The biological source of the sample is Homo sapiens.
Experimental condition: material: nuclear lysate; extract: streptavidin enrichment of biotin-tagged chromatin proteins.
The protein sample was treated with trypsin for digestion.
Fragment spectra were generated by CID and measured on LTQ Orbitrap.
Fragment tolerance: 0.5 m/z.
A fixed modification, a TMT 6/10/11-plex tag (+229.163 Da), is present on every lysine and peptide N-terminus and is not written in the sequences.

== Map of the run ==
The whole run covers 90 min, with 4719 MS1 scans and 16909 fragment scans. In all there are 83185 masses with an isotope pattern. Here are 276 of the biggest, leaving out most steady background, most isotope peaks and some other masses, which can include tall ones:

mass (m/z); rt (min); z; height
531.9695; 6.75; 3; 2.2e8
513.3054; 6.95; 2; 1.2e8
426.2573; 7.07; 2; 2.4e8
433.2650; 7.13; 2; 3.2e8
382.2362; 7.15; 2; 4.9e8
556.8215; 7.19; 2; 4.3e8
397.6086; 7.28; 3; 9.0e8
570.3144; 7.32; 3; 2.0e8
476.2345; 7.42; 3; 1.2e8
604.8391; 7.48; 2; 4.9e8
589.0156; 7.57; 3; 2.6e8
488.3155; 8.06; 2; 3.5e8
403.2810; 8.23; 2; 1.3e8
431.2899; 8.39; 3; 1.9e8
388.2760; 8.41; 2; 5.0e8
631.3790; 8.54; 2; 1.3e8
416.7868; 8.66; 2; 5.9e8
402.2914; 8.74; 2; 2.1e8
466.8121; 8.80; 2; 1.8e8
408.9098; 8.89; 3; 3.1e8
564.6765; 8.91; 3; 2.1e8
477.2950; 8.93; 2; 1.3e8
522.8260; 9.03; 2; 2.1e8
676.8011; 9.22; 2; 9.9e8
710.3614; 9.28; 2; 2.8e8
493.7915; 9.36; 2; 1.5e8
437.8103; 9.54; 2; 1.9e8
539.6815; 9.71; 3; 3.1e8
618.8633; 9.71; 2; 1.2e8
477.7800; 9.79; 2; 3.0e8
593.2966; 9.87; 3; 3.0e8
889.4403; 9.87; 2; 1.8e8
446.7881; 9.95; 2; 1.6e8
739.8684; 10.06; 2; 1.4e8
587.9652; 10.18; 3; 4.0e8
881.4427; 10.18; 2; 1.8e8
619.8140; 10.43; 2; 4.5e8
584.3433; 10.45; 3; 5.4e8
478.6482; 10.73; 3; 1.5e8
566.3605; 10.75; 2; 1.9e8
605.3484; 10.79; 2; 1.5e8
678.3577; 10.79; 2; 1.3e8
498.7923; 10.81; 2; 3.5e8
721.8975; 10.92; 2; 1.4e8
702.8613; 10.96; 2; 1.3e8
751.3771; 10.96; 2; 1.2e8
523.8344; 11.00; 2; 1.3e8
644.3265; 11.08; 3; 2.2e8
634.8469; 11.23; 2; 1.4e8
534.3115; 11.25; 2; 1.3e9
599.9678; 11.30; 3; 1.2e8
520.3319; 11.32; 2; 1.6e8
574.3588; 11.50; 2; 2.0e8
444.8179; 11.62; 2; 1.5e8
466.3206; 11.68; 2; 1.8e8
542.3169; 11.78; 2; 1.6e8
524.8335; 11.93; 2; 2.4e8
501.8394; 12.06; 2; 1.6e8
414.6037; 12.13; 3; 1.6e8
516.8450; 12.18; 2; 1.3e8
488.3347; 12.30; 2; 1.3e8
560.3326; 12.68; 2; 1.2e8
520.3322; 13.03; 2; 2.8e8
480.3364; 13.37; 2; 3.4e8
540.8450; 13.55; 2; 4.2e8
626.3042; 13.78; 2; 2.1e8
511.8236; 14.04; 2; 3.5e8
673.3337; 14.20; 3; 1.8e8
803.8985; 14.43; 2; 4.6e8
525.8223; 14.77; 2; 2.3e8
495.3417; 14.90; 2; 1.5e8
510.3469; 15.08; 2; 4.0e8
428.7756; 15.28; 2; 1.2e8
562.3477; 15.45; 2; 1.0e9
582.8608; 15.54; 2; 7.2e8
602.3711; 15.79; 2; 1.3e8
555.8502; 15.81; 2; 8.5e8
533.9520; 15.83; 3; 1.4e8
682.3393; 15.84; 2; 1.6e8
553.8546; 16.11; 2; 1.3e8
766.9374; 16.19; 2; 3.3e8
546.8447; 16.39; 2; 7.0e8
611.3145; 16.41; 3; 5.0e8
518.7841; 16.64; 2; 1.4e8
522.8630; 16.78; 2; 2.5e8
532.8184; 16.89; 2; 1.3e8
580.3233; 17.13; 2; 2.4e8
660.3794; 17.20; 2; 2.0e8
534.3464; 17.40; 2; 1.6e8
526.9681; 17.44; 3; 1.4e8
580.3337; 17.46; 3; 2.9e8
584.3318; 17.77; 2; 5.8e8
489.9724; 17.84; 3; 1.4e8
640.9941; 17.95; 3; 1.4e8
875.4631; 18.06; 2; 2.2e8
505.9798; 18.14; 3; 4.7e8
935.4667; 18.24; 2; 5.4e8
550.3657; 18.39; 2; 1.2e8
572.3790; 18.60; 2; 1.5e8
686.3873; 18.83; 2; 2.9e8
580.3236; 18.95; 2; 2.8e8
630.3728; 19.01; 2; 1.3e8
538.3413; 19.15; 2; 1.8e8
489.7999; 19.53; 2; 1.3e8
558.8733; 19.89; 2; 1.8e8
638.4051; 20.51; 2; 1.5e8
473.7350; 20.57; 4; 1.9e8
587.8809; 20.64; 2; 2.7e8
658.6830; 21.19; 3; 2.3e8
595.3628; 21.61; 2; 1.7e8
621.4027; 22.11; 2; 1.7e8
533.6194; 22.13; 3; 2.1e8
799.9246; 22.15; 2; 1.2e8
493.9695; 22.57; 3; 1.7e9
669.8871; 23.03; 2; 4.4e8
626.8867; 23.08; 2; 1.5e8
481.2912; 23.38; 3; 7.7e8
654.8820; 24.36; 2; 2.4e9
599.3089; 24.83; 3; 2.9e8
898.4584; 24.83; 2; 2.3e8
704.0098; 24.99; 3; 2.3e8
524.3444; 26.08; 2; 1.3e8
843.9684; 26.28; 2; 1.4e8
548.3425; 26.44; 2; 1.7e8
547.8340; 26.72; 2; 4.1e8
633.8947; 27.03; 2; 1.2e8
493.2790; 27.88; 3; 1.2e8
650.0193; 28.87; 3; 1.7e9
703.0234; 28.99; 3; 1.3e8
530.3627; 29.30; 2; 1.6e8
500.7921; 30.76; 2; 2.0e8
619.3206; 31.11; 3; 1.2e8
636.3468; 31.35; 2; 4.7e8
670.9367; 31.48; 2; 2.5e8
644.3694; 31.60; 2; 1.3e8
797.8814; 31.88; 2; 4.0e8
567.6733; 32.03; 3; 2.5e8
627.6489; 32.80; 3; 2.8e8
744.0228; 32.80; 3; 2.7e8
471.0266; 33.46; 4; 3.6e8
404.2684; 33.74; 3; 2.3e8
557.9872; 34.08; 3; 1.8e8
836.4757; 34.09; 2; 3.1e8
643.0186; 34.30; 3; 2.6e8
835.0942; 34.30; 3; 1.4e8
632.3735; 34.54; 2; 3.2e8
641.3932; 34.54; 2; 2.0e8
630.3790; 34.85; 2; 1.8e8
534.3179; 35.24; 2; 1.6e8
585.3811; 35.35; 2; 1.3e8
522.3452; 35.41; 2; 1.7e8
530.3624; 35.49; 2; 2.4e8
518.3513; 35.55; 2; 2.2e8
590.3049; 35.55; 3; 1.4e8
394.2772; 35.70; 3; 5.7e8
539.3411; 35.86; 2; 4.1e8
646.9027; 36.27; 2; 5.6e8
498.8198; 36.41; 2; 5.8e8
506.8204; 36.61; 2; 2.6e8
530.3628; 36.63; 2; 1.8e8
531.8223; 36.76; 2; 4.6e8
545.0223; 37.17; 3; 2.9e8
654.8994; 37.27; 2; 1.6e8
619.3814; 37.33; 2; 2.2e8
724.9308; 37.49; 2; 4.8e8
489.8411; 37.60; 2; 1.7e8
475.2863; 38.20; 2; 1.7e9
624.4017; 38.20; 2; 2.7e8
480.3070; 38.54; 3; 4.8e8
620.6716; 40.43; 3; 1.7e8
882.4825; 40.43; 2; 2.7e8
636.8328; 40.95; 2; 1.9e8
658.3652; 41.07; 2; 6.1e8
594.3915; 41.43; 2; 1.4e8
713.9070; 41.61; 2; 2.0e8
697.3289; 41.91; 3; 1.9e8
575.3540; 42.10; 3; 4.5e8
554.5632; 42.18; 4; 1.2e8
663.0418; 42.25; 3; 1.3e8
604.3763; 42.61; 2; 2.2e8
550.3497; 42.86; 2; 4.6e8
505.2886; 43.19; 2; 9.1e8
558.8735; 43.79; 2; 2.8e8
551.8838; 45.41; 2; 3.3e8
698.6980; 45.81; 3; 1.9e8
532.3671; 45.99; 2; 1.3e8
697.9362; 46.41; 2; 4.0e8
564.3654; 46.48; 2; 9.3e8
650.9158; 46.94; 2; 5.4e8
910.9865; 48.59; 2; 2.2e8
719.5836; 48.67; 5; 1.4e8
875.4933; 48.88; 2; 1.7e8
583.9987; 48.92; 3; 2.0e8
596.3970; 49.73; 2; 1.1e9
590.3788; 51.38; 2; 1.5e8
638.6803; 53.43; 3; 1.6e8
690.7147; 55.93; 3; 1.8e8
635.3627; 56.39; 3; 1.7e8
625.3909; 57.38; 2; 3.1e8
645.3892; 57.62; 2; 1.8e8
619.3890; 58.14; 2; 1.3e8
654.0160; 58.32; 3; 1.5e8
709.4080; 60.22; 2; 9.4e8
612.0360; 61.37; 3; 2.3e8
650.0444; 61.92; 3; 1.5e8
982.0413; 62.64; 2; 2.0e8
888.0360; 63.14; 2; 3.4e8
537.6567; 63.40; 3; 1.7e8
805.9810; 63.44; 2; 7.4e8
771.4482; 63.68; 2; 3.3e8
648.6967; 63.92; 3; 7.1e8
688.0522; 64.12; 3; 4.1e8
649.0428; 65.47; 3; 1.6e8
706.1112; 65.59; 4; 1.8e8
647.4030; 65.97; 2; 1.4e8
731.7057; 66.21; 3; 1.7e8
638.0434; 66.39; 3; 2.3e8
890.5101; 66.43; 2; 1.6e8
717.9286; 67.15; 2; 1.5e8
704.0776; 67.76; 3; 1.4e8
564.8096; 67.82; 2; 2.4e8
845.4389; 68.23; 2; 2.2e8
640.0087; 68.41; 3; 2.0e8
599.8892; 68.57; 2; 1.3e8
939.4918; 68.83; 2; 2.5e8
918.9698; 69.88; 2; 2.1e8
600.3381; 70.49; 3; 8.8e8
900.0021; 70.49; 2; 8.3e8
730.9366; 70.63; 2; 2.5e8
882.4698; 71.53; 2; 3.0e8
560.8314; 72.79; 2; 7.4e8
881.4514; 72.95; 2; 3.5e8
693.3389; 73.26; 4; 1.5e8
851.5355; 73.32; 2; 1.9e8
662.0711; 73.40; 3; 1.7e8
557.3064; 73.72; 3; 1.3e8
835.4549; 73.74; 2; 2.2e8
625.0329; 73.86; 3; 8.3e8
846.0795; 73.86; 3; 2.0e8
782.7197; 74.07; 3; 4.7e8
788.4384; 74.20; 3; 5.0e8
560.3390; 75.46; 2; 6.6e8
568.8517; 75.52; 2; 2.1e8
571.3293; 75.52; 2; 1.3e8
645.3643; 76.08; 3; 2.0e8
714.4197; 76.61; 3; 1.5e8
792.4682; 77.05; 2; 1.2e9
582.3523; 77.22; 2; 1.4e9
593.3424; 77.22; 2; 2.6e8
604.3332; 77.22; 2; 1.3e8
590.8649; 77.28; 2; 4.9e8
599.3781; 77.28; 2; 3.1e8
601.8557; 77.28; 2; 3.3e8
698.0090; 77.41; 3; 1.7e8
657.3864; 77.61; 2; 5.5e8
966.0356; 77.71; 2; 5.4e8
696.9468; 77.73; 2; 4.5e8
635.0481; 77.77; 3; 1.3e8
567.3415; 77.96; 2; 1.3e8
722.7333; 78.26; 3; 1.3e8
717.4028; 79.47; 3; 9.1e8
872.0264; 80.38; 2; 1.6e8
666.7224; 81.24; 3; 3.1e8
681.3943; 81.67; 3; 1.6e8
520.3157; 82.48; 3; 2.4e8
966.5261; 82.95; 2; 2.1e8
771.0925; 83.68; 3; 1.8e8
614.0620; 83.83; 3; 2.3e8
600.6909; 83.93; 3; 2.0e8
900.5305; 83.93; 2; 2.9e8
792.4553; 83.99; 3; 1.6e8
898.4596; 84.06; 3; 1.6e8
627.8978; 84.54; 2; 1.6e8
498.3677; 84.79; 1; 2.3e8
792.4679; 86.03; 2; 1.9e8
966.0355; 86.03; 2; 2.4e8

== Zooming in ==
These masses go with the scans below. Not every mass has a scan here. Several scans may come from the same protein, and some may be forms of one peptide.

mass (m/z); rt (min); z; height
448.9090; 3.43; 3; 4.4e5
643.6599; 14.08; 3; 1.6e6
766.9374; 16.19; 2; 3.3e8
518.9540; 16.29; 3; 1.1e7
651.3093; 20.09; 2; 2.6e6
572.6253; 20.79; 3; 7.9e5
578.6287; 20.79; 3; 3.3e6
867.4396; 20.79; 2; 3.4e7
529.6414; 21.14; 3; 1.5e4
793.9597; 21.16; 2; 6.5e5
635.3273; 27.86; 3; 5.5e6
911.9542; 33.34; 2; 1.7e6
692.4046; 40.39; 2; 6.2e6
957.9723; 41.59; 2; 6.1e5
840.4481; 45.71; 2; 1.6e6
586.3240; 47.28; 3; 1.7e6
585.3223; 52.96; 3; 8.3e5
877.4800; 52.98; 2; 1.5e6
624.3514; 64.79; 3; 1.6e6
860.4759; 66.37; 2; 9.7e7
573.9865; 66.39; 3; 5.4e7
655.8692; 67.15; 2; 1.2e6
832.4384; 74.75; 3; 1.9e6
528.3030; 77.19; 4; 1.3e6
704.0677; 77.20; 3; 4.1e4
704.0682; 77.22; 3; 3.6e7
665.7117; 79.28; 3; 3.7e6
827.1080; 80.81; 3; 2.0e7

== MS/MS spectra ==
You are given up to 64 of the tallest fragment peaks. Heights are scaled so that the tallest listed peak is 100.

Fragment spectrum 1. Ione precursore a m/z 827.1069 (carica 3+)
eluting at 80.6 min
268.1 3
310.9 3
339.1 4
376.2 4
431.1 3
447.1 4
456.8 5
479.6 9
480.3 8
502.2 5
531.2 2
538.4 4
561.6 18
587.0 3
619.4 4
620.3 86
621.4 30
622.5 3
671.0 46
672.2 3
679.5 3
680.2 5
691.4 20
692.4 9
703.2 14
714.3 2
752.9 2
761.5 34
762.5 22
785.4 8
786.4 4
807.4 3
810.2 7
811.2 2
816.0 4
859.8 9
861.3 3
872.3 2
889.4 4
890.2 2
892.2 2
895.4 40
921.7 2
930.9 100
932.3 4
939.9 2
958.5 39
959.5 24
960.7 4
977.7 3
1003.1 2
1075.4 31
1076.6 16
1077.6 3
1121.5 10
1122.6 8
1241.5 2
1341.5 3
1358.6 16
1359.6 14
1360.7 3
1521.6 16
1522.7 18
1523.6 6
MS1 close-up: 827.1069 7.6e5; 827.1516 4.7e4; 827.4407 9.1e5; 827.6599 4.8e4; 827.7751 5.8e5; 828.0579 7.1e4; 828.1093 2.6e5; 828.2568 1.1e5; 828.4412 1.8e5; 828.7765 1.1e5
Match: MAVDQDWPSVYPVAAPFK (99%)
From: Small ribosomal subunit protein mS35 (MRPS35, P82673)
Annotated peaks:
376.2 y1
620.3 y3
310.9 y3^2+
691.4 y4
958.5 y7
479.6 y7^2+
1121.5 y8
561.6 y8^2+
703.2 y11^2+
531.2 b3
889.4 b6
1075.4 b7
1358.6 b10
1521.6 b11
761.5 b11^2+
859.8 b13^2+
895.4 b14^2+
930.9 b15^2+
872.3 b6-NH3
1241.5 b9-H2O
1341.5 b10-NH3
671.0 b10-H2O^2+
621.4 y3 M+1
692.4 y4 M+1
890.2 b6 M+1
959.5 y7 M+1
1076.6 b7 M+1
1122.6 y8 M+1
1359.6 b10 M+1
1522.7 b11 M+1

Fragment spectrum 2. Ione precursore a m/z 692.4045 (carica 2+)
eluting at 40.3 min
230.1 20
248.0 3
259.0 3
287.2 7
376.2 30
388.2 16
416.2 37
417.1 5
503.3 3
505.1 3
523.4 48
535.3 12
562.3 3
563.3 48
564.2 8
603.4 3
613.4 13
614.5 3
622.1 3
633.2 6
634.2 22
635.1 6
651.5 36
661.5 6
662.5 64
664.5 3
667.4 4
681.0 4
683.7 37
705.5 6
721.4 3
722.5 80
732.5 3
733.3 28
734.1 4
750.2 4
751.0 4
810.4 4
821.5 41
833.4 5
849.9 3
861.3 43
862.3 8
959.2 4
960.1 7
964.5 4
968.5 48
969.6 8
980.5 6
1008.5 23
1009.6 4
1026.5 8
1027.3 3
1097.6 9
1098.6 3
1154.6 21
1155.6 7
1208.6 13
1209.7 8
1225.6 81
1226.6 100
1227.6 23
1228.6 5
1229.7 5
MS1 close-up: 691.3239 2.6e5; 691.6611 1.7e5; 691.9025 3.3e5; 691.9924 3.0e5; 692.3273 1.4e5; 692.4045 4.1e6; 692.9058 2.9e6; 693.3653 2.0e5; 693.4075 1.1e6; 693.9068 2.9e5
Match: GEFVAQFK (99%)
From: Proliferation-associated protein 2G4 (PA2G4, Q9UQ80)
Annotated peaks:
376.2 y1
523.4 y2
651.5 y3
722.5 y4
821.5 y5
968.5 y6
1097.6 y7
287.2 b1
416.2 b2
563.3 b3
733.3 b5
861.3 b6
1008.5 b7
388.2 a2
535.3 a3
980.5 a7
683.7 parent-H2O^2+
417.1 b2 M+1
564.2 b3 M+1
734.1 b5 M+1
862.3 b6 M+1
969.6 y6 M+1
1009.6 b7 M+1
1098.6 y7 M+1

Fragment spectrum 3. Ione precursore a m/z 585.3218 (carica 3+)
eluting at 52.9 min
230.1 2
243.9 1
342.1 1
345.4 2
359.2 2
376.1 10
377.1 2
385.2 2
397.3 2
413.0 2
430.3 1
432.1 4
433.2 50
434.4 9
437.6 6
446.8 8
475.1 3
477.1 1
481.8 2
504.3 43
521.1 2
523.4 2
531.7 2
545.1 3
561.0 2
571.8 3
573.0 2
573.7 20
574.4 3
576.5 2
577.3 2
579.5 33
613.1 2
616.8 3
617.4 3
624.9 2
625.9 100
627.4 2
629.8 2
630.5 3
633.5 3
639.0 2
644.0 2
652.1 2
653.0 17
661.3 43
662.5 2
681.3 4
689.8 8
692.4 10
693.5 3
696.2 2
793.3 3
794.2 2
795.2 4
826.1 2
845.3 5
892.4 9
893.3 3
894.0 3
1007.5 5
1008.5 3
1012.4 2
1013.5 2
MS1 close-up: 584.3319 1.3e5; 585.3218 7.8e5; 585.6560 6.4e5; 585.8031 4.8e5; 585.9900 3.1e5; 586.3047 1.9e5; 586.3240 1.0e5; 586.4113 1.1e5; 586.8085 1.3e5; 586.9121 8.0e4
Match: AMLFTVDNEAGK (99%)
From: Alanine--tRNA ligase, cytoplasmic (AARS1, P49588)
Annotated peaks:
376.1 y1
433.2 y2
504.3 y3
432.1 b2
545.1 b3
692.4 b4
793.3 b5
892.4 b6
446.8 b6^2+
1007.5 b7
625.9 b9^2+
661.3 b10^2+
689.8 b11^2+
437.6 b6-H2O^2+
616.8 b9-H2O^2+
579.5 parent-H2O^3+
377.1 y1 M+1
434.4 y2 M+1
693.5 b4 M+1
794.2 b5 M+1
893.3 b6 M+1
1008.5 b7 M+1

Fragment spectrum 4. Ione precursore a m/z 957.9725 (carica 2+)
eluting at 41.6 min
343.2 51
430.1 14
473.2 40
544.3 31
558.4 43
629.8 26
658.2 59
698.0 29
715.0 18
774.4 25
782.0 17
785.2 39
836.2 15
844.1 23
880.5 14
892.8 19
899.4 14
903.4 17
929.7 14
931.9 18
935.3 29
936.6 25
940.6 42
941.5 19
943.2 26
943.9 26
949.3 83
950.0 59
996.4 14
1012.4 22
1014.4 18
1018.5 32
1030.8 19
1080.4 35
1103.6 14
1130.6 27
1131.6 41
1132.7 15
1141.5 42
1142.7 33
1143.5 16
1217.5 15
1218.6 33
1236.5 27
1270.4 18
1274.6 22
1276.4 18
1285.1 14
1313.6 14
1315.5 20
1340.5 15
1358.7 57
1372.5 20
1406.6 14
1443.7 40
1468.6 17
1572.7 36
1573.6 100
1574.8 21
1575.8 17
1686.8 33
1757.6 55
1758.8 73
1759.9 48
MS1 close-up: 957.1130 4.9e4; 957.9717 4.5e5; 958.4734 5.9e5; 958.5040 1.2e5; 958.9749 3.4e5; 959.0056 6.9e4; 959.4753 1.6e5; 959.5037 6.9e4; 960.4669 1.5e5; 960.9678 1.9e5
Match: LSQSEENISGMTSFR (99%)
From: E3 ubiquitin-protein ligase MYCBP2 (MYCBP2, O75592)
Annotated peaks:
698.0 y6
785.2 y7
1012.4 y9
1141.5 y10
1270.4 y11
1572.7 y14
343.2 b1
430.1 b2
558.4 b3
774.4 b5
903.4 b6
1130.6 b8
1217.5 b9
1274.6 b10
1340.5 y12-NH3
1468.6 y13-NH3
949.3 parent-H2O^2+

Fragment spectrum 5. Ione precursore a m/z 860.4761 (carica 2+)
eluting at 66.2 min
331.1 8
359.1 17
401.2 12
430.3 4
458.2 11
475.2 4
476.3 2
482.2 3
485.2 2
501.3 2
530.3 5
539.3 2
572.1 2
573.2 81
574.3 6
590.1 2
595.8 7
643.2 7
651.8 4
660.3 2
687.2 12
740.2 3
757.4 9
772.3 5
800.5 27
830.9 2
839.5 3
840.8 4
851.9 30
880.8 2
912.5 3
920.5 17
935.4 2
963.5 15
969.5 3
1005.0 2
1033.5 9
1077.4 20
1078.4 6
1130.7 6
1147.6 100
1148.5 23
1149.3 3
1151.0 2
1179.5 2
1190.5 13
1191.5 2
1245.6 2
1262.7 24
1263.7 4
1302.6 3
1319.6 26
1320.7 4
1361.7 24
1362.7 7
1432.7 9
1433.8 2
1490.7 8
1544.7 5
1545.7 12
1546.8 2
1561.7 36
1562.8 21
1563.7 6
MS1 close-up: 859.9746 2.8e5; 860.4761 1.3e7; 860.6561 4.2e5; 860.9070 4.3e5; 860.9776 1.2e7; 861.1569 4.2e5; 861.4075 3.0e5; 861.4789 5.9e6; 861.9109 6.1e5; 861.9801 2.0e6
Match: EVDNLYNIEILR (99%)
From: Borealin (CDCA8, Q53HL2)
Annotated peaks:
401.2 y3
530.3 y4
643.2 y5
757.4 y6
920.5 y7
1033.5 y8
1147.6 y9
1262.7 y10
1361.7 y11
359.1 b1
458.2 b2
573.2 b3
687.2 b4
800.5 b5
963.5 b6
1077.4 b7
1190.5 b8
1319.6 b9
1432.7 b10
1545.7 b11
1130.7 y9-NH3
1245.6 y10-NH3
1302.6 b9-NH3
331.1 a1
430.3 a2
772.3 a5
935.4 a6
1078.4 b7 M+1
1148.5 y9 M+1
1191.5 b8 M+1
1263.7 y10 M+1
1320.7 b9 M+1
1362.7 y11 M+1
1433.8 b10 M+1
1546.8 b11 M+1

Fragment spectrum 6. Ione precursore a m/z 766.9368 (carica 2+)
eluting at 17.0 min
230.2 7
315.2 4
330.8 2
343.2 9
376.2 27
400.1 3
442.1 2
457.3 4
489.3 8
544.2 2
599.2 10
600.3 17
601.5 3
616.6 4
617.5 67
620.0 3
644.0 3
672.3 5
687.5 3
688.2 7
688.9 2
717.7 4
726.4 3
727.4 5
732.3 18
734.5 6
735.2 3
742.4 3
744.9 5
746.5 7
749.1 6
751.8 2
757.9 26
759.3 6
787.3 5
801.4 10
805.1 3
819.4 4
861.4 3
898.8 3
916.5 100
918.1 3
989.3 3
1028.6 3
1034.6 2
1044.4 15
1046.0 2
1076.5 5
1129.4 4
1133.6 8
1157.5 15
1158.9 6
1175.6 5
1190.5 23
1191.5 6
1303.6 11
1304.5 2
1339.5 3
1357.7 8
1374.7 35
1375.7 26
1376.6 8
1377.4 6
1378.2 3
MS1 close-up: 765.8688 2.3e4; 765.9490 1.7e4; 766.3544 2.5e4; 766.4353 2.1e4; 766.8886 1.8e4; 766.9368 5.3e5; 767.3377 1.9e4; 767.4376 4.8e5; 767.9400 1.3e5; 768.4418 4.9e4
Match: LGGSQEDQIK (99%)
From: Transaldolase (TALDO1, P37837)
Annotated peaks:
376.2 y1
489.3 y2
617.5 y3
732.3 y4
861.4 y5
1076.5 y7
1133.6 y8
1190.5 y9
343.2 b1
400.1 b2
457.3 b3
544.2 b4
672.3 b5
801.4 b6
916.5 b7
1044.4 b8
1157.5 b9
599.2 y3-H2O
600.3 y3-NH3
315.2 a1
757.9 parent-H2O^2+
1191.5 y9 M+1

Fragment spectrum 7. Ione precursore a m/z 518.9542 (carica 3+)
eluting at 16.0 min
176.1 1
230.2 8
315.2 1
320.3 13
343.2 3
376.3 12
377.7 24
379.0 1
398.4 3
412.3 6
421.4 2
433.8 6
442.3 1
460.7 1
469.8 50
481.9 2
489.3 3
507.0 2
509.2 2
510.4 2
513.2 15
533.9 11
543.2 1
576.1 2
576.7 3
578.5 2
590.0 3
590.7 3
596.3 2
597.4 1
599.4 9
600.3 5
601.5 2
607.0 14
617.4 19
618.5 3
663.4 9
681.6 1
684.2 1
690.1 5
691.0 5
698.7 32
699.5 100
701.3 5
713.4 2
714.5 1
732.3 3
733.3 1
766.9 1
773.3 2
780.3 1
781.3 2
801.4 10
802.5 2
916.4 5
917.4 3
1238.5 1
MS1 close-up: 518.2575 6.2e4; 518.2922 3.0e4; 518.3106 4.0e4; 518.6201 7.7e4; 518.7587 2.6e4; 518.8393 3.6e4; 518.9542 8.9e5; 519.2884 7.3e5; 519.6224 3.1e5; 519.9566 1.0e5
Compared with scan 6, this peptide measures about 21.98 Da heavier. Recurring here: that scan's b1, b6, y1, y2 and y3.
Match: LGGSQEDQIK and a sodium ion in place of a proton (+21.982 Da), position not fixed by the fragments (90%)
From: Transaldolase (TALDO1, P37837)
Annotated peaks:
376.3 y1
489.3 y2
617.4 y3
377.7 y4^2+
607.0 y9^2+
343.2 b1
801.4 b6
469.8 b7^2+
533.9 b8^2+
590.7 b9^2+
599.4 y3-H2O
513.2 parent-H2O^3+
618.5 y3 M+1
802.5 b6 M+1

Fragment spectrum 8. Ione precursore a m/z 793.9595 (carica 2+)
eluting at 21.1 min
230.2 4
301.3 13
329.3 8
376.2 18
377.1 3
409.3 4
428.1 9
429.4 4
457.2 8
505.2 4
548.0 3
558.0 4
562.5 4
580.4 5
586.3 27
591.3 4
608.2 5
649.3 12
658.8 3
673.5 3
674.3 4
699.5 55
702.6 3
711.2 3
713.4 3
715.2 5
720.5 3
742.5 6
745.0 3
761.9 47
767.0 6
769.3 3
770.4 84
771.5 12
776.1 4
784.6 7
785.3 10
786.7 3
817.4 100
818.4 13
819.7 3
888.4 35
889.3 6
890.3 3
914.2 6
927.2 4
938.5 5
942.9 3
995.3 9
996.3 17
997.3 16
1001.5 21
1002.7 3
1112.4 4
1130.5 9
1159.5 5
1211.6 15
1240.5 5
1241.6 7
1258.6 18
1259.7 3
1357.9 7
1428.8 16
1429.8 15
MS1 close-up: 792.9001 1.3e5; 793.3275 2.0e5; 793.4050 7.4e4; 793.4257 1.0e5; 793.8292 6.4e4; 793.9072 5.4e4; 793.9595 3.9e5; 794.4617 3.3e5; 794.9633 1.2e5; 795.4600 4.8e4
Match: VQELAPASGEK (99%)
From: Genetic suppressor element 1 (GSE1, Q14687)
Annotated peaks:
376.2 y1
505.2 y2
649.3 y4
817.4 y6
409.3 y6^2+
888.4 y7
1001.5 y8
1130.5 y9
1258.6 y10
329.3 b1
457.2 b2
586.3 b3
699.5 b4
770.4 b5
938.5 b7
1211.6 b10
1112.4 y9-H2O
1240.5 y10-H2O
1241.6 y10-NH3
301.3 a1
377.1 y1 M+1
771.5 b5 M+1
818.4 y6 M+1
889.3 y7 M+1
1259.7 y10 M+1

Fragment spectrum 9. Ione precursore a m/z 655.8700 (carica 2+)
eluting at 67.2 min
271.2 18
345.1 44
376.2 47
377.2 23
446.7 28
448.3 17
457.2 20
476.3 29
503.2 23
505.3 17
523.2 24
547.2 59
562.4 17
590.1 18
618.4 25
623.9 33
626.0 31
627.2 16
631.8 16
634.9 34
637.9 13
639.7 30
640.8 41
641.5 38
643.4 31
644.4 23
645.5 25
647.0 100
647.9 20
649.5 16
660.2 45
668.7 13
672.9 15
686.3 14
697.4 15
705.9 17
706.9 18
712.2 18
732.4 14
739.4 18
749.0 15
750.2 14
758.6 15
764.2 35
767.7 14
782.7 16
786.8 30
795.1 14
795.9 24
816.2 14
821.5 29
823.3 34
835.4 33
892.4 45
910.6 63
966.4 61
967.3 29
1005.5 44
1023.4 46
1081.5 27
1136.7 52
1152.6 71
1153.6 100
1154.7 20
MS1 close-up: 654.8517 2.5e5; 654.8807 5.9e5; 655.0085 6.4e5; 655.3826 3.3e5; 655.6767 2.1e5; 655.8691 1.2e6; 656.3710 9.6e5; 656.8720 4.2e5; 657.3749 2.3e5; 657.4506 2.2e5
Match: DMALYSLLR (99%)
From: GPI-N-acetylgalactosamine transferase PGAP4 (PGAP4, Q9BRR3)
Annotated peaks:
764.2 y6
835.4 y7
966.4 y8
345.1 b1
476.3 b2
547.2 b3
660.2 b4
823.3 b5
1023.4 b7
1005.5 b7-H2O
448.3 a2
647.0 parent-H2O^2+
967.3 y8 M+1

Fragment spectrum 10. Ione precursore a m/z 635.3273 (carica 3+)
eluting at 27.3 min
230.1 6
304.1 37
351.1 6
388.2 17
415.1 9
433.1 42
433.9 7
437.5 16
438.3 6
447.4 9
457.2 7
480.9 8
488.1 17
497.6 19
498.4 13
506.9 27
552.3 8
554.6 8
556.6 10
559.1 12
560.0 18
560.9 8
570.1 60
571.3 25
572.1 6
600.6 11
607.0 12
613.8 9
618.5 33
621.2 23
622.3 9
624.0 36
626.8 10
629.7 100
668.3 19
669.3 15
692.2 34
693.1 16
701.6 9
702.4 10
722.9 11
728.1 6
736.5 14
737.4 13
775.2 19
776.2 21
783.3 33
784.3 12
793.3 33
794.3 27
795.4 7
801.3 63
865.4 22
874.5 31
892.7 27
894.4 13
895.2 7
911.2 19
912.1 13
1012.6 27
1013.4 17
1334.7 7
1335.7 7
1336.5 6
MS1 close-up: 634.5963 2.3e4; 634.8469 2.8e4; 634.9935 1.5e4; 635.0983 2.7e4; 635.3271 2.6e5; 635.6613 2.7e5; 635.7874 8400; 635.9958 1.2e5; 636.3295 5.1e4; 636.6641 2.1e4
Match: DLYATVTQNVHEER (99%)
From: Sarcoma antigen 1 (SAGE1, Q9NXZ1)
Annotated peaks:
304.1 y2
433.1 y3
570.1 y4
783.3 y6
911.2 y7
1012.6 y8
506.9 y8^2+
556.6 y9^2+
607.0 y10^2+
621.2 b3
692.2 b4
793.3 b5
618.5 b9^2+
1334.7 b10
668.3 b10^2+
736.5 b11^2+
801.3 b12^2+
865.4 b13^2+
415.1 y3-H2O
894.4 y7-NH3
775.2 b5-H2O
874.5 b6-H2O
488.1 b7-H2O^2+
497.6 b7^2+ or y8-H2O^2+
552.3 b8-H2O^2+ or y4-H2O
571.3 y4 M+1
622.3 b3 M+1
693.1 b4 M+1
784.3 y6 M+1
895.2 y7-NH3 M+1
912.1 y7 M+1
1013.4 y8 M+1
1335.7 b10 M+1

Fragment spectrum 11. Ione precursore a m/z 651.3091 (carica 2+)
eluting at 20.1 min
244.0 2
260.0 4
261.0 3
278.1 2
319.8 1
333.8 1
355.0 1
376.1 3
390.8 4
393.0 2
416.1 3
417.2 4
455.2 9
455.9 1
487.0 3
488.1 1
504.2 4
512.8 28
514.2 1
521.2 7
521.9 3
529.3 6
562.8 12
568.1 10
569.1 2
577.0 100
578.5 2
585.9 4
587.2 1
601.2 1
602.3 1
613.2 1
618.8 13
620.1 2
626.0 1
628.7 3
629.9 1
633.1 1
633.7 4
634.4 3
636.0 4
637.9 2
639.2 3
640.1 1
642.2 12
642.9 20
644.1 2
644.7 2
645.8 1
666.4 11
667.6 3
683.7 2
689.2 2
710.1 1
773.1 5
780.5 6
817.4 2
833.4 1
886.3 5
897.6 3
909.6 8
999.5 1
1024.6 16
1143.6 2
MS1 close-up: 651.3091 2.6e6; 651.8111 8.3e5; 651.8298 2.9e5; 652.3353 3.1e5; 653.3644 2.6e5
Match: WLHNEDQM (99%)
From: Transaldolase (TALDO1, P37837)
Annotated peaks:
393.0 y3
886.3 y7
416.1 b1
529.3 b2
666.4 b3
780.5 b4
909.6 b5
455.2 b5^2+
1024.6 b6
512.8 b6^2+
577.0 b7^2+
260.0 y2-H2O
376.1 y3-NH3
504.2 y4-H2O
642.2 parent-H2O^2+

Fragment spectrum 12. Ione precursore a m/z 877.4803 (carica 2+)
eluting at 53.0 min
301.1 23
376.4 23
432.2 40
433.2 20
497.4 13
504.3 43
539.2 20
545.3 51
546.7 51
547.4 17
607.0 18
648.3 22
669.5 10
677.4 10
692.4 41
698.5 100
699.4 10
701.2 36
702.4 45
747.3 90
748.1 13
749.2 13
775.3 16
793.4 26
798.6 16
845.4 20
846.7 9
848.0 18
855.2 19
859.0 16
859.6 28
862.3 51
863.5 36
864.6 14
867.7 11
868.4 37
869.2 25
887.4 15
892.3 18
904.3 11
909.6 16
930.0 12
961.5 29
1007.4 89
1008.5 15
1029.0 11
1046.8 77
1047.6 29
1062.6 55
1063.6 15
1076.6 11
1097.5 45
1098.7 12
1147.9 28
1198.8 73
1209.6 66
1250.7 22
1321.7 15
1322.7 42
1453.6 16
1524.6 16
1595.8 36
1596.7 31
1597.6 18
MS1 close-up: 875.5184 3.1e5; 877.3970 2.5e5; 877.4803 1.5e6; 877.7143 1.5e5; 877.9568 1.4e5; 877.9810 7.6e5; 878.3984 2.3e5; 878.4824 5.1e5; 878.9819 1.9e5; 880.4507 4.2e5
The same neutral mass as scan 3, at another charge and at about the same time. The peaks in common include that scan's b2, b3, b4, b5, b6, b7 and y3.
Match: AMLFTVDNEAGK (99%)
From: Alanine--tRNA ligase, cytoplasmic (AARS1, P49588)
Annotated peaks:
504.3 y3
747.3 y5
862.3 y6
961.5 y7
1062.6 y8
1209.6 y9
1322.7 y10
1453.6 y11
301.1 b1
432.2 b2
545.3 b3
692.4 b4
793.4 b5
892.3 b6
1007.4 b7
1250.7 b9
1321.7 b10
845.4 y6-NH3
868.4 parent-H2O^2+
748.1 y5 M+1
863.5 y6 M+1
1008.5 b7 M+1
1063.6 y8 M+1

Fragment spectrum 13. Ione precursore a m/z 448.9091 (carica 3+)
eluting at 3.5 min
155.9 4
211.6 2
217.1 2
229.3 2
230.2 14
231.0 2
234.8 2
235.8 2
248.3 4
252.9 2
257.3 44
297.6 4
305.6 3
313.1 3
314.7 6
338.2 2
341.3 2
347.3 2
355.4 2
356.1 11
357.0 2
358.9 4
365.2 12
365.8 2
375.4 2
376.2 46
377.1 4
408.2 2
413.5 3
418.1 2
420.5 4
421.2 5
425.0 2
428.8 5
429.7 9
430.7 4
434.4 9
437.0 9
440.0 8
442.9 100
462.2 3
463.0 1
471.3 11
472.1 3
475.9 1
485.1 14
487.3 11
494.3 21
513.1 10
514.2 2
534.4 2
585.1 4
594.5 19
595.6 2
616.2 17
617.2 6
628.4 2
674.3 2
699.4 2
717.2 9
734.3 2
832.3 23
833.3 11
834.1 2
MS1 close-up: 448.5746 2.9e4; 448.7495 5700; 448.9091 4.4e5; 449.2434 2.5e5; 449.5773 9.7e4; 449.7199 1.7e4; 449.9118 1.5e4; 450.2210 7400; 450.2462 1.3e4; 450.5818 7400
Match: QEETDHK (99%)
From: Protein O-GlcNAcase (OGA, O60502)
Annotated peaks:
376.2 y1
513.1 y2
257.3 y2^2+
628.4 y3
314.7 y3^2+
365.2 y4^2+
429.7 y5^2+
494.3 y6^2+
487.3 b2
616.2 b3
717.2 b4
832.3 b5
356.1 y4-H2O^2+
485.1 b6^2+ or y6-H2O^2+
442.9 parent-H2O^3+
377.1 y1 M+1
514.2 y2 M+1
617.2 b3 M+1
833.3 b5 M+1

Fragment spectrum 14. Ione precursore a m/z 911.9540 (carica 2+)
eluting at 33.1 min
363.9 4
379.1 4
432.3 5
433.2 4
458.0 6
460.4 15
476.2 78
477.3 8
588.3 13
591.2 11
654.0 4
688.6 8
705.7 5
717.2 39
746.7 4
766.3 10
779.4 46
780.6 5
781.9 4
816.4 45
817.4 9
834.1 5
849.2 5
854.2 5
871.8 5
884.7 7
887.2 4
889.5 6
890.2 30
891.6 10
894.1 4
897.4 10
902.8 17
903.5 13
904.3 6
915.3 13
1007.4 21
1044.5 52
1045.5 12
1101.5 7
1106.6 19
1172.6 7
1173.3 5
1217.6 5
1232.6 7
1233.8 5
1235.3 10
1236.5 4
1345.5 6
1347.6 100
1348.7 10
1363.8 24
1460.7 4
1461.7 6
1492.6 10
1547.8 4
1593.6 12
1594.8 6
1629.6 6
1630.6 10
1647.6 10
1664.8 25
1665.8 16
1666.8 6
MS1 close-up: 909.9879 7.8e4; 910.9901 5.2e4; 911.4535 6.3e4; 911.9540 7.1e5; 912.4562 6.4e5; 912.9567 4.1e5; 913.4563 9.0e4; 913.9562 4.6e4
Match: TEQEVVEGMDISTR (99%)
From: Isoform 5 of MYND-type zinc finger-containing chromatin reader ZMYND8 (ZMYND8, Q9ULU4-5) (or a close relative)
Annotated peaks:
476.2 y4
591.2 y5
779.4 y7
1007.4 y9
1106.6 y10
1235.3 y11
1363.8 y12
1492.6 y13
746.7 y13^2+
460.4 b2
588.3 b3
717.2 b4
816.4 b5
915.3 b6
1044.5 b7
1101.5 b8
1232.6 b9
1347.6 b10
1460.7 b11
1547.8 b12
890.2 y8-H2O
1217.6 y11-H2O
1345.5 y12-H2O
897.4 b6-H2O
1630.6 b13-H2O
432.3 a2
902.8 parent-H2O^2+
477.3 y4 M+1
780.6 y7 M+1
817.4 b5 M+1
1045.5 b7 M+1
1233.8 b9 M+1
1236.5 y11 M+1
1348.7 b10 M+1

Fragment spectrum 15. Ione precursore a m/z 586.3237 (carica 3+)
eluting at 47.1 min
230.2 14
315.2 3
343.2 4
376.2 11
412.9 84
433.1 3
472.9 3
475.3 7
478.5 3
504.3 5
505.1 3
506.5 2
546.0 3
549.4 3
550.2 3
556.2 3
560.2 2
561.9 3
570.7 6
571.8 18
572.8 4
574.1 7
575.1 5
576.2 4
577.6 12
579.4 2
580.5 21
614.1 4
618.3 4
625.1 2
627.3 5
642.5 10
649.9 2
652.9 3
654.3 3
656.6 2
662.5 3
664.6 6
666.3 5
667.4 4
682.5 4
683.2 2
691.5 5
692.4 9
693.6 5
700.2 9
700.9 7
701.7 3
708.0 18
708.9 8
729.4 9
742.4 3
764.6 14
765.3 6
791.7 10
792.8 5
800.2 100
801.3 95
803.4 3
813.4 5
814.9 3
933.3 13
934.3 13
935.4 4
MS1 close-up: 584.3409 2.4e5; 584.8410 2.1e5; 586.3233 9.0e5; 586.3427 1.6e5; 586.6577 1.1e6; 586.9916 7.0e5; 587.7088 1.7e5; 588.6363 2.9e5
Match: no reliable match

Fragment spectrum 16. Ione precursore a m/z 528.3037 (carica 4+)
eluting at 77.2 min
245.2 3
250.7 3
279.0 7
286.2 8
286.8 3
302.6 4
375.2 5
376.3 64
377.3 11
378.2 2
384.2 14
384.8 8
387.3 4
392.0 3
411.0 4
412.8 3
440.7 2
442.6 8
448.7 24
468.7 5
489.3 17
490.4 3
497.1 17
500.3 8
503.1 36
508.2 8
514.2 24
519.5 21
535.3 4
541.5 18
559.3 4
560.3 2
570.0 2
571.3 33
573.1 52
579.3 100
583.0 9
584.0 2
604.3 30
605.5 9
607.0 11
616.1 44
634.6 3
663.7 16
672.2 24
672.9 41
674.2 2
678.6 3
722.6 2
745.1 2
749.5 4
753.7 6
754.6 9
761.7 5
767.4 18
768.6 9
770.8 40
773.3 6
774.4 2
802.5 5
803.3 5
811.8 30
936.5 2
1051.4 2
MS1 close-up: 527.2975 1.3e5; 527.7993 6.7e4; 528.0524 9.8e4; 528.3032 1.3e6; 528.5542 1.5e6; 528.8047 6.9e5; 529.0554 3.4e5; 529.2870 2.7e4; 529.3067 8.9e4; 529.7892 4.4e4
Match: AAQAPSSFQLLYDLK (99%)
From: C-1-tetrahydrofolate synthase, cytoplasmic (MTHFD1, P11586)
Annotated peaks:
376.3 y1
489.3 y2
245.2 y2^2+
604.3 y3
767.4 y4
384.2 y4^2+
770.8 y11^2+
500.3 b3
571.3 b4
559.3 b9^2+
616.1 b10^2+
672.2 b11^2+
811.8 b13^2+
749.5 y4-H2O
412.8 b7-H2O^2+
607.0 b10-H2O^2+
802.5 b13-H2O^2+
377.3 y1 M+1
490.4 y2 M+1
605.5 y3 M+1
768.6 y4 M+1

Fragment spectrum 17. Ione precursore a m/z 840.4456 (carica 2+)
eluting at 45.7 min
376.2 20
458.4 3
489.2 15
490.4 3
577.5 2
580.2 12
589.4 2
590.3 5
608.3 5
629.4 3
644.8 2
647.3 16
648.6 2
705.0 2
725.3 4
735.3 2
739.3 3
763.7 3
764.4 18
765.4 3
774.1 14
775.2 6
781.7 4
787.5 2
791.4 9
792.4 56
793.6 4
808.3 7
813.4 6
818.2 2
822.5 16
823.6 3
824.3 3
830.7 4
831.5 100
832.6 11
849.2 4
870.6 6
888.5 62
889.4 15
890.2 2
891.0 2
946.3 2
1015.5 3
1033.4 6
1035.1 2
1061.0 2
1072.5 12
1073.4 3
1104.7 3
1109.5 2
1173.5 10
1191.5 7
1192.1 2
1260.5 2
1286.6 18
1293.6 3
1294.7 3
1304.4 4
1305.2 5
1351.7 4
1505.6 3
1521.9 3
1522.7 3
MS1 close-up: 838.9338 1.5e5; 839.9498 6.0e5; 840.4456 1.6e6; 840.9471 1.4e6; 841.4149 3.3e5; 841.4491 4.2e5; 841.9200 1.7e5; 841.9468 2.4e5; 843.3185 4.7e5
Match: unassigned

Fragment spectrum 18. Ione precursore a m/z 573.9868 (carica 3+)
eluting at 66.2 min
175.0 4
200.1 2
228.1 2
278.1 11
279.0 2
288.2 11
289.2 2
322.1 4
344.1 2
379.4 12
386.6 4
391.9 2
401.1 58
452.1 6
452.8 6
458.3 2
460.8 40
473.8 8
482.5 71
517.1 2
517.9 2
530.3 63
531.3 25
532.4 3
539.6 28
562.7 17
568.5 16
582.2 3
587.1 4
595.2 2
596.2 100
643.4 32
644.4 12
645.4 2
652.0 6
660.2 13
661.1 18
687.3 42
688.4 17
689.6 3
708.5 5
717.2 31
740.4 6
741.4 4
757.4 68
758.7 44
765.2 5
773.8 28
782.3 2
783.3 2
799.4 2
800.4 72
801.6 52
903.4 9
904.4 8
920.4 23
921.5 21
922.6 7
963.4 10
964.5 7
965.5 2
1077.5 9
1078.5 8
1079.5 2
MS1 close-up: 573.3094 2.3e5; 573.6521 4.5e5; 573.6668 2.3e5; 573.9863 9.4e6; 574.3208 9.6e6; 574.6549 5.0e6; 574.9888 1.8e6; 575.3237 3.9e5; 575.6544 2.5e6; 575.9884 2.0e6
The same neutral mass as scan 5, at another charge and at about the same time. The peaks in common include that scan's b5, b6, b7, y3, y4, y5, y6 and y7.
Match: EVDNLYNIEILR (99%)
From: Borealin (CDCA8, Q53HL2)
Annotated peaks:
175.0 y1
288.2 y2
401.1 y3
530.3 y4
643.4 y5
322.1 y5^2+
757.4 y6
379.4 y6^2+
920.4 y7
460.8 y7^2+
458.3 b2
687.3 b4
800.4 b5
963.4 b6
482.5 b6^2+
1077.5 b7
539.6 b7^2+
596.2 b8^2+
660.2 b9^2+
717.2 b10^2+
773.8 b11^2+
740.4 y6-NH3
903.4 y7-NH3
531.3 y4 M+1
644.4 y5 M+1
688.4 b4 M+1
964.5 b6 M+1

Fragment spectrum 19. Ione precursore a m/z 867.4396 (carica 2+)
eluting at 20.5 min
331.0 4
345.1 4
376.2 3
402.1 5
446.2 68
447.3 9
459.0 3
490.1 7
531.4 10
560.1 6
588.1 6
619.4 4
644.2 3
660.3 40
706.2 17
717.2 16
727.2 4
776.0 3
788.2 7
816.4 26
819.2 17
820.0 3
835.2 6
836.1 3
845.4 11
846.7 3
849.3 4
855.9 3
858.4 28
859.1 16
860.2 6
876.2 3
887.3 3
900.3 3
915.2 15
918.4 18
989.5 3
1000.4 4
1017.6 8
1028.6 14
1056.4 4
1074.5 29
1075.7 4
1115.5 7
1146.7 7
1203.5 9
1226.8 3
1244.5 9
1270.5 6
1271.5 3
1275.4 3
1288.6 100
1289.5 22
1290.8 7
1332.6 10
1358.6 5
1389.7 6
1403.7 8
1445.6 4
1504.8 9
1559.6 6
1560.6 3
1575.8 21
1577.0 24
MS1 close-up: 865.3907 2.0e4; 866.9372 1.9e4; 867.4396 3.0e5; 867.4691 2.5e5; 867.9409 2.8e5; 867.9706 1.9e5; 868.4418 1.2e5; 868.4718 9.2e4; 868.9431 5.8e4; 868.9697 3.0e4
Match: TDPTTLTDEEINR (99%)
From: C-1-tetrahydrofolate synthase, cytoplasmic (MTHFD1, P11586)
Annotated peaks:
402.1 y3
531.4 y4
660.3 y5
989.5 y8
1288.6 y11
1403.7 y12
446.2 b2
1074.5 b8
1203.5 b9
1332.6 b10
1445.6 b11
1559.6 b12
727.2 b5-H2O
447.3 b2 M+1
1289.5 y11 M+1
1560.6 b12 M+1

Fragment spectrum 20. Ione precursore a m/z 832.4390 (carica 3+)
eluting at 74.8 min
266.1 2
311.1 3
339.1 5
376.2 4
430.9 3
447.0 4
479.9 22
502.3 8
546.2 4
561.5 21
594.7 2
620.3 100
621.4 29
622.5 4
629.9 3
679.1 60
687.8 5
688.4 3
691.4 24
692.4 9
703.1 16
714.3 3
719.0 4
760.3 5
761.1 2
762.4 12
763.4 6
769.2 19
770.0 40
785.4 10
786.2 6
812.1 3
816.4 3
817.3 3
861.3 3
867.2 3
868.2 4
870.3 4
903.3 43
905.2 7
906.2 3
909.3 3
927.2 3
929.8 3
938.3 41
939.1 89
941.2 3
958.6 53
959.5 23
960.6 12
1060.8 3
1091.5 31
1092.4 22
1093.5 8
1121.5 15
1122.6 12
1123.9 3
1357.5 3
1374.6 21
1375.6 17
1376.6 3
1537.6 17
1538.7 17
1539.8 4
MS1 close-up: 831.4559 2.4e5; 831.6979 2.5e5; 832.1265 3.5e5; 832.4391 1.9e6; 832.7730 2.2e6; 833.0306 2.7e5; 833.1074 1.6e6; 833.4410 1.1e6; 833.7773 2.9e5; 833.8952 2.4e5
Compared with scan 1, the neutral mass is about 16.00 Da heavier. Recurring here: that scan's y1, y3, y4, y7, y7^2+, y8, y8^2+ and y11^2+. Moved by the same mass, divided by the ion's charge: that scan's b7 to 1091.5, b10 to 1374.6, b11 to 1537.6, b11^2+ to 769.2, b14^2+ to 903.3.
Match: M[Oxidation]AVDQDWPSVYPVAAPFK (99%)
From: Small ribosomal subunit protein mS35 (MRPS35, P82673)
Annotated peaks:
376.2 y1
620.3 y3
691.4 y4
762.4 y5
958.6 y7
479.9 y7^2+
1121.5 y8
561.5 y8^2+
703.1 y11^2+
1091.5 b7
1374.6 b10
687.8 b10^2+
1537.6 b11
769.2 b11^2+
903.3 b14^2+
938.3 b15^2+
1357.5 b10-NH3
679.1 b10-H2O^2+
760.3 b11-H2O^2+
621.4 y3 M+1
692.4 y4 M+1
763.4 y5 M+1
959.5 y7 M+1
1092.4 b7 M+1
1122.6 y8 M+1
1375.6 b10 M+1
1538.7 b11 M+1

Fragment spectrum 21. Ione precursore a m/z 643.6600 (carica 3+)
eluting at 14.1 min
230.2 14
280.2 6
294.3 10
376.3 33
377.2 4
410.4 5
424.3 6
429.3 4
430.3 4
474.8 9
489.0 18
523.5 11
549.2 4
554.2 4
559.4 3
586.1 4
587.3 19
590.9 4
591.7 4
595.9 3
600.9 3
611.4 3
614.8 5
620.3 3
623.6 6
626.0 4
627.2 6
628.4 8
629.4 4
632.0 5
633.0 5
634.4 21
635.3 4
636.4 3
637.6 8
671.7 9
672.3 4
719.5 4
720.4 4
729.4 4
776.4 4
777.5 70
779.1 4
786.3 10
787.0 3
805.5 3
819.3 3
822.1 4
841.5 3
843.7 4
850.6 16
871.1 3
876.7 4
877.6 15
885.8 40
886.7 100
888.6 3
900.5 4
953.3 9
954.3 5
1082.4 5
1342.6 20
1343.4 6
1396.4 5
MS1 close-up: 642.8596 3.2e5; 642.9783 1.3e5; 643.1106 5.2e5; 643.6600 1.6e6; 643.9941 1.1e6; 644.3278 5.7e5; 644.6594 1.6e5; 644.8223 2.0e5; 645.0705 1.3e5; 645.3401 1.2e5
Match: NANGFSGAPAEPDLSPR (60%); none of these (40%)
From: G protein-regulated inducer of neurite outgrowth 3 (GPRIN3, Q6ZVF9), if the peptide is right
Annotated peaks:
587.3 y5
294.3 y5^2+
586.1 b4
877.6 b7
474.8 b8^2+
523.5 b9^2+
1342.6 b12
671.7 b12^2+
729.4 b13^2+
786.3 b14^2+
637.6 parent-H2O^3+

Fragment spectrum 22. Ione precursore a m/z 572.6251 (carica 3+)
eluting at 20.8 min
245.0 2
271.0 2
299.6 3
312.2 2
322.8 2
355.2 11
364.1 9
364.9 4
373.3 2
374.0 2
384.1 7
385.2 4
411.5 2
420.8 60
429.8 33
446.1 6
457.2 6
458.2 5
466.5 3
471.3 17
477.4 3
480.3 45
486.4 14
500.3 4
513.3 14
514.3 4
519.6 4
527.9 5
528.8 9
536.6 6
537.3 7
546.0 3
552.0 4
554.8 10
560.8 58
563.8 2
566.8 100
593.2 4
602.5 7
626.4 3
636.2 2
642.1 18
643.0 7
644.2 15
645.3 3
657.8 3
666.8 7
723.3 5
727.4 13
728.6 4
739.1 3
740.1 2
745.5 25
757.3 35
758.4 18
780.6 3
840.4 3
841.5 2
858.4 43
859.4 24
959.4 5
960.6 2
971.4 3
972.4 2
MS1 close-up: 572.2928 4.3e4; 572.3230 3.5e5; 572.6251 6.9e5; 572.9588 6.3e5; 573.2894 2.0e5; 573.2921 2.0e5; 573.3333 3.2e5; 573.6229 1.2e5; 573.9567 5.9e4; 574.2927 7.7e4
Match: no confident match

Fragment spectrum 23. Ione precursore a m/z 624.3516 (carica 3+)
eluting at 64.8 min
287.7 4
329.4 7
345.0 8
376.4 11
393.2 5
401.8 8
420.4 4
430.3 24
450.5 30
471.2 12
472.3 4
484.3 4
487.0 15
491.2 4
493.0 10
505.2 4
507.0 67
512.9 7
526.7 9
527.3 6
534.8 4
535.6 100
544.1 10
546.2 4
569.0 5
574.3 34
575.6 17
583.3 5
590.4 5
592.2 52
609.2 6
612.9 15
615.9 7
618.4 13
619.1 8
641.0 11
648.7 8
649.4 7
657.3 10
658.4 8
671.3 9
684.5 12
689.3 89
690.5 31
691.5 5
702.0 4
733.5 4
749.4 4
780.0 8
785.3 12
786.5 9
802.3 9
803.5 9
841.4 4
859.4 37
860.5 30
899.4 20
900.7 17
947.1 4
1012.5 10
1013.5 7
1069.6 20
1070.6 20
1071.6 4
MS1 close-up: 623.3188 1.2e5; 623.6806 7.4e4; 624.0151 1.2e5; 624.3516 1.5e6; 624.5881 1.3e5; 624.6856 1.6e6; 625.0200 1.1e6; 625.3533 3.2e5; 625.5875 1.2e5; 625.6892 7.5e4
Match: QIWQNLGLDDT[Dehydrated]K (55%); QIWQNLGLDD[Dehydrated]TK (30%); none of these (15%)
The fragments leave the site open.
From: Alanine--tRNA ligase, cytoplasmic (AARS1, P49588)
Annotated peaks, assuming the first:
376.4 y1
574.3 y3
287.7 y3^2+
689.3 y4
802.3 y5
401.8 y5^2+
859.4 y6
430.3 y6^2+
487.0 y7^2+
544.1 y8^2+
471.2 b2
657.3 b3
899.4 b5
1012.5 b6
507.0 b6^2+
1069.6 b7
535.6 b7^2+
592.2 b8^2+
649.4 b9^2+
671.3 y4-H2O
841.4 y6-H2O
618.4 parent-H2O^3+
472.3 b2 M+1
690.5 y4 M+1
1013.5 b6 M+1

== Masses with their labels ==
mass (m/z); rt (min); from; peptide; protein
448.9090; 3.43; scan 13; QEETDHK; OGA
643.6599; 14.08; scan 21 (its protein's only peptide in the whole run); NANGFSGAPAEPDLSPR (uncertain); GPRIN3, if the peptide is right (rests on one peptide)
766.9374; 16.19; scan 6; LGGSQEDQIK; TALDO1
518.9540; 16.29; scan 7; LGGSQEDQIK with a sodium ion in place of a proton (+21.982 Da) (unlocalised); TALDO1
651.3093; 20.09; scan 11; WLHNEDQM; TALDO1
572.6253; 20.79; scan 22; not assigned; -
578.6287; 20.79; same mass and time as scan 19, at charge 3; TDPTTLTDEEINR; MTHFD1
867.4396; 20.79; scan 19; TDPTTLTDEEINR; MTHFD1
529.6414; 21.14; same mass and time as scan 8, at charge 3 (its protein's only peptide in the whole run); VQELAPASGEK; GSE1 (rests on one peptide)
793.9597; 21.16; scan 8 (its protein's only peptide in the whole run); VQELAPASGEK; GSE1 (rests on one peptide)
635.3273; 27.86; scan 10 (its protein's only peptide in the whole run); DLYATVTQNVHEER; SAGE1 (rests on one peptide)
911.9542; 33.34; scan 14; TEQEVVEGMDISTR; ZMYND8 (or a close relative)
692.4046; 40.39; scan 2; GEFVAQFK; PA2G4
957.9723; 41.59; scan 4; LSQSEENISGMTSFR; MYCBP2
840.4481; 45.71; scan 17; not assigned; -
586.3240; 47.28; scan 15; not assigned; -
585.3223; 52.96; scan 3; AMLFTVDNEAGK; AARS1
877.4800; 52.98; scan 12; AMLFTVDNEAGK; AARS1
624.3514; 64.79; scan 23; QIWQNLGLDDT[Dehydrated]K (site uncertain); AARS1
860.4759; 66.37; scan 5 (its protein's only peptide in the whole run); EVDNLYNIEILR; CDCA8 (rests on one peptide)
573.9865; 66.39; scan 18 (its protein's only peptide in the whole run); EVDNLYNIEILR; CDCA8 (rests on one peptide)
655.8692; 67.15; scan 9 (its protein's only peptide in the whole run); DMALYSLLR; PGAP4 (rests on one peptide)
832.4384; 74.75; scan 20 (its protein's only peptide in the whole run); M[Oxidation]AVDQDWPSVYPVAAPFK; MRPS35 (rests on one peptide)
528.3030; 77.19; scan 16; AAQAPSSFQLLYDLK; MTHFD1
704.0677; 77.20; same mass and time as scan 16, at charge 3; AAQAPSSFQLLYDLK; MTHFD1
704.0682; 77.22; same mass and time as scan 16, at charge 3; AAQAPSSFQLLYDLK; MTHFD1
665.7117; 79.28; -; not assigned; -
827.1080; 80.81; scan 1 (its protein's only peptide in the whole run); MAVDQDWPSVYPVAAPFK; MRPS35 (rests on one peptide)

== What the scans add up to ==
- Scans 3, 12 and 23: 2 peptides of Alanine--tRNA ligase, cytoplasmic (AARS1, P49588). These scans cover residues 154-165 and 887-898 of its 968 residues.
- Scans 6, 7 and 11: 2 peptides of Transaldolase (TALDO1, P37837). These scans cover residues 72-81 and 296-303 of its 337 residues.
- Scans 16 and 19: 2 peptides of C-1-tetrahydrofolate synthase, cytoplasmic (MTHFD1, P11586). These scans cover residues 505-517 and 805-819 of its 935 residues.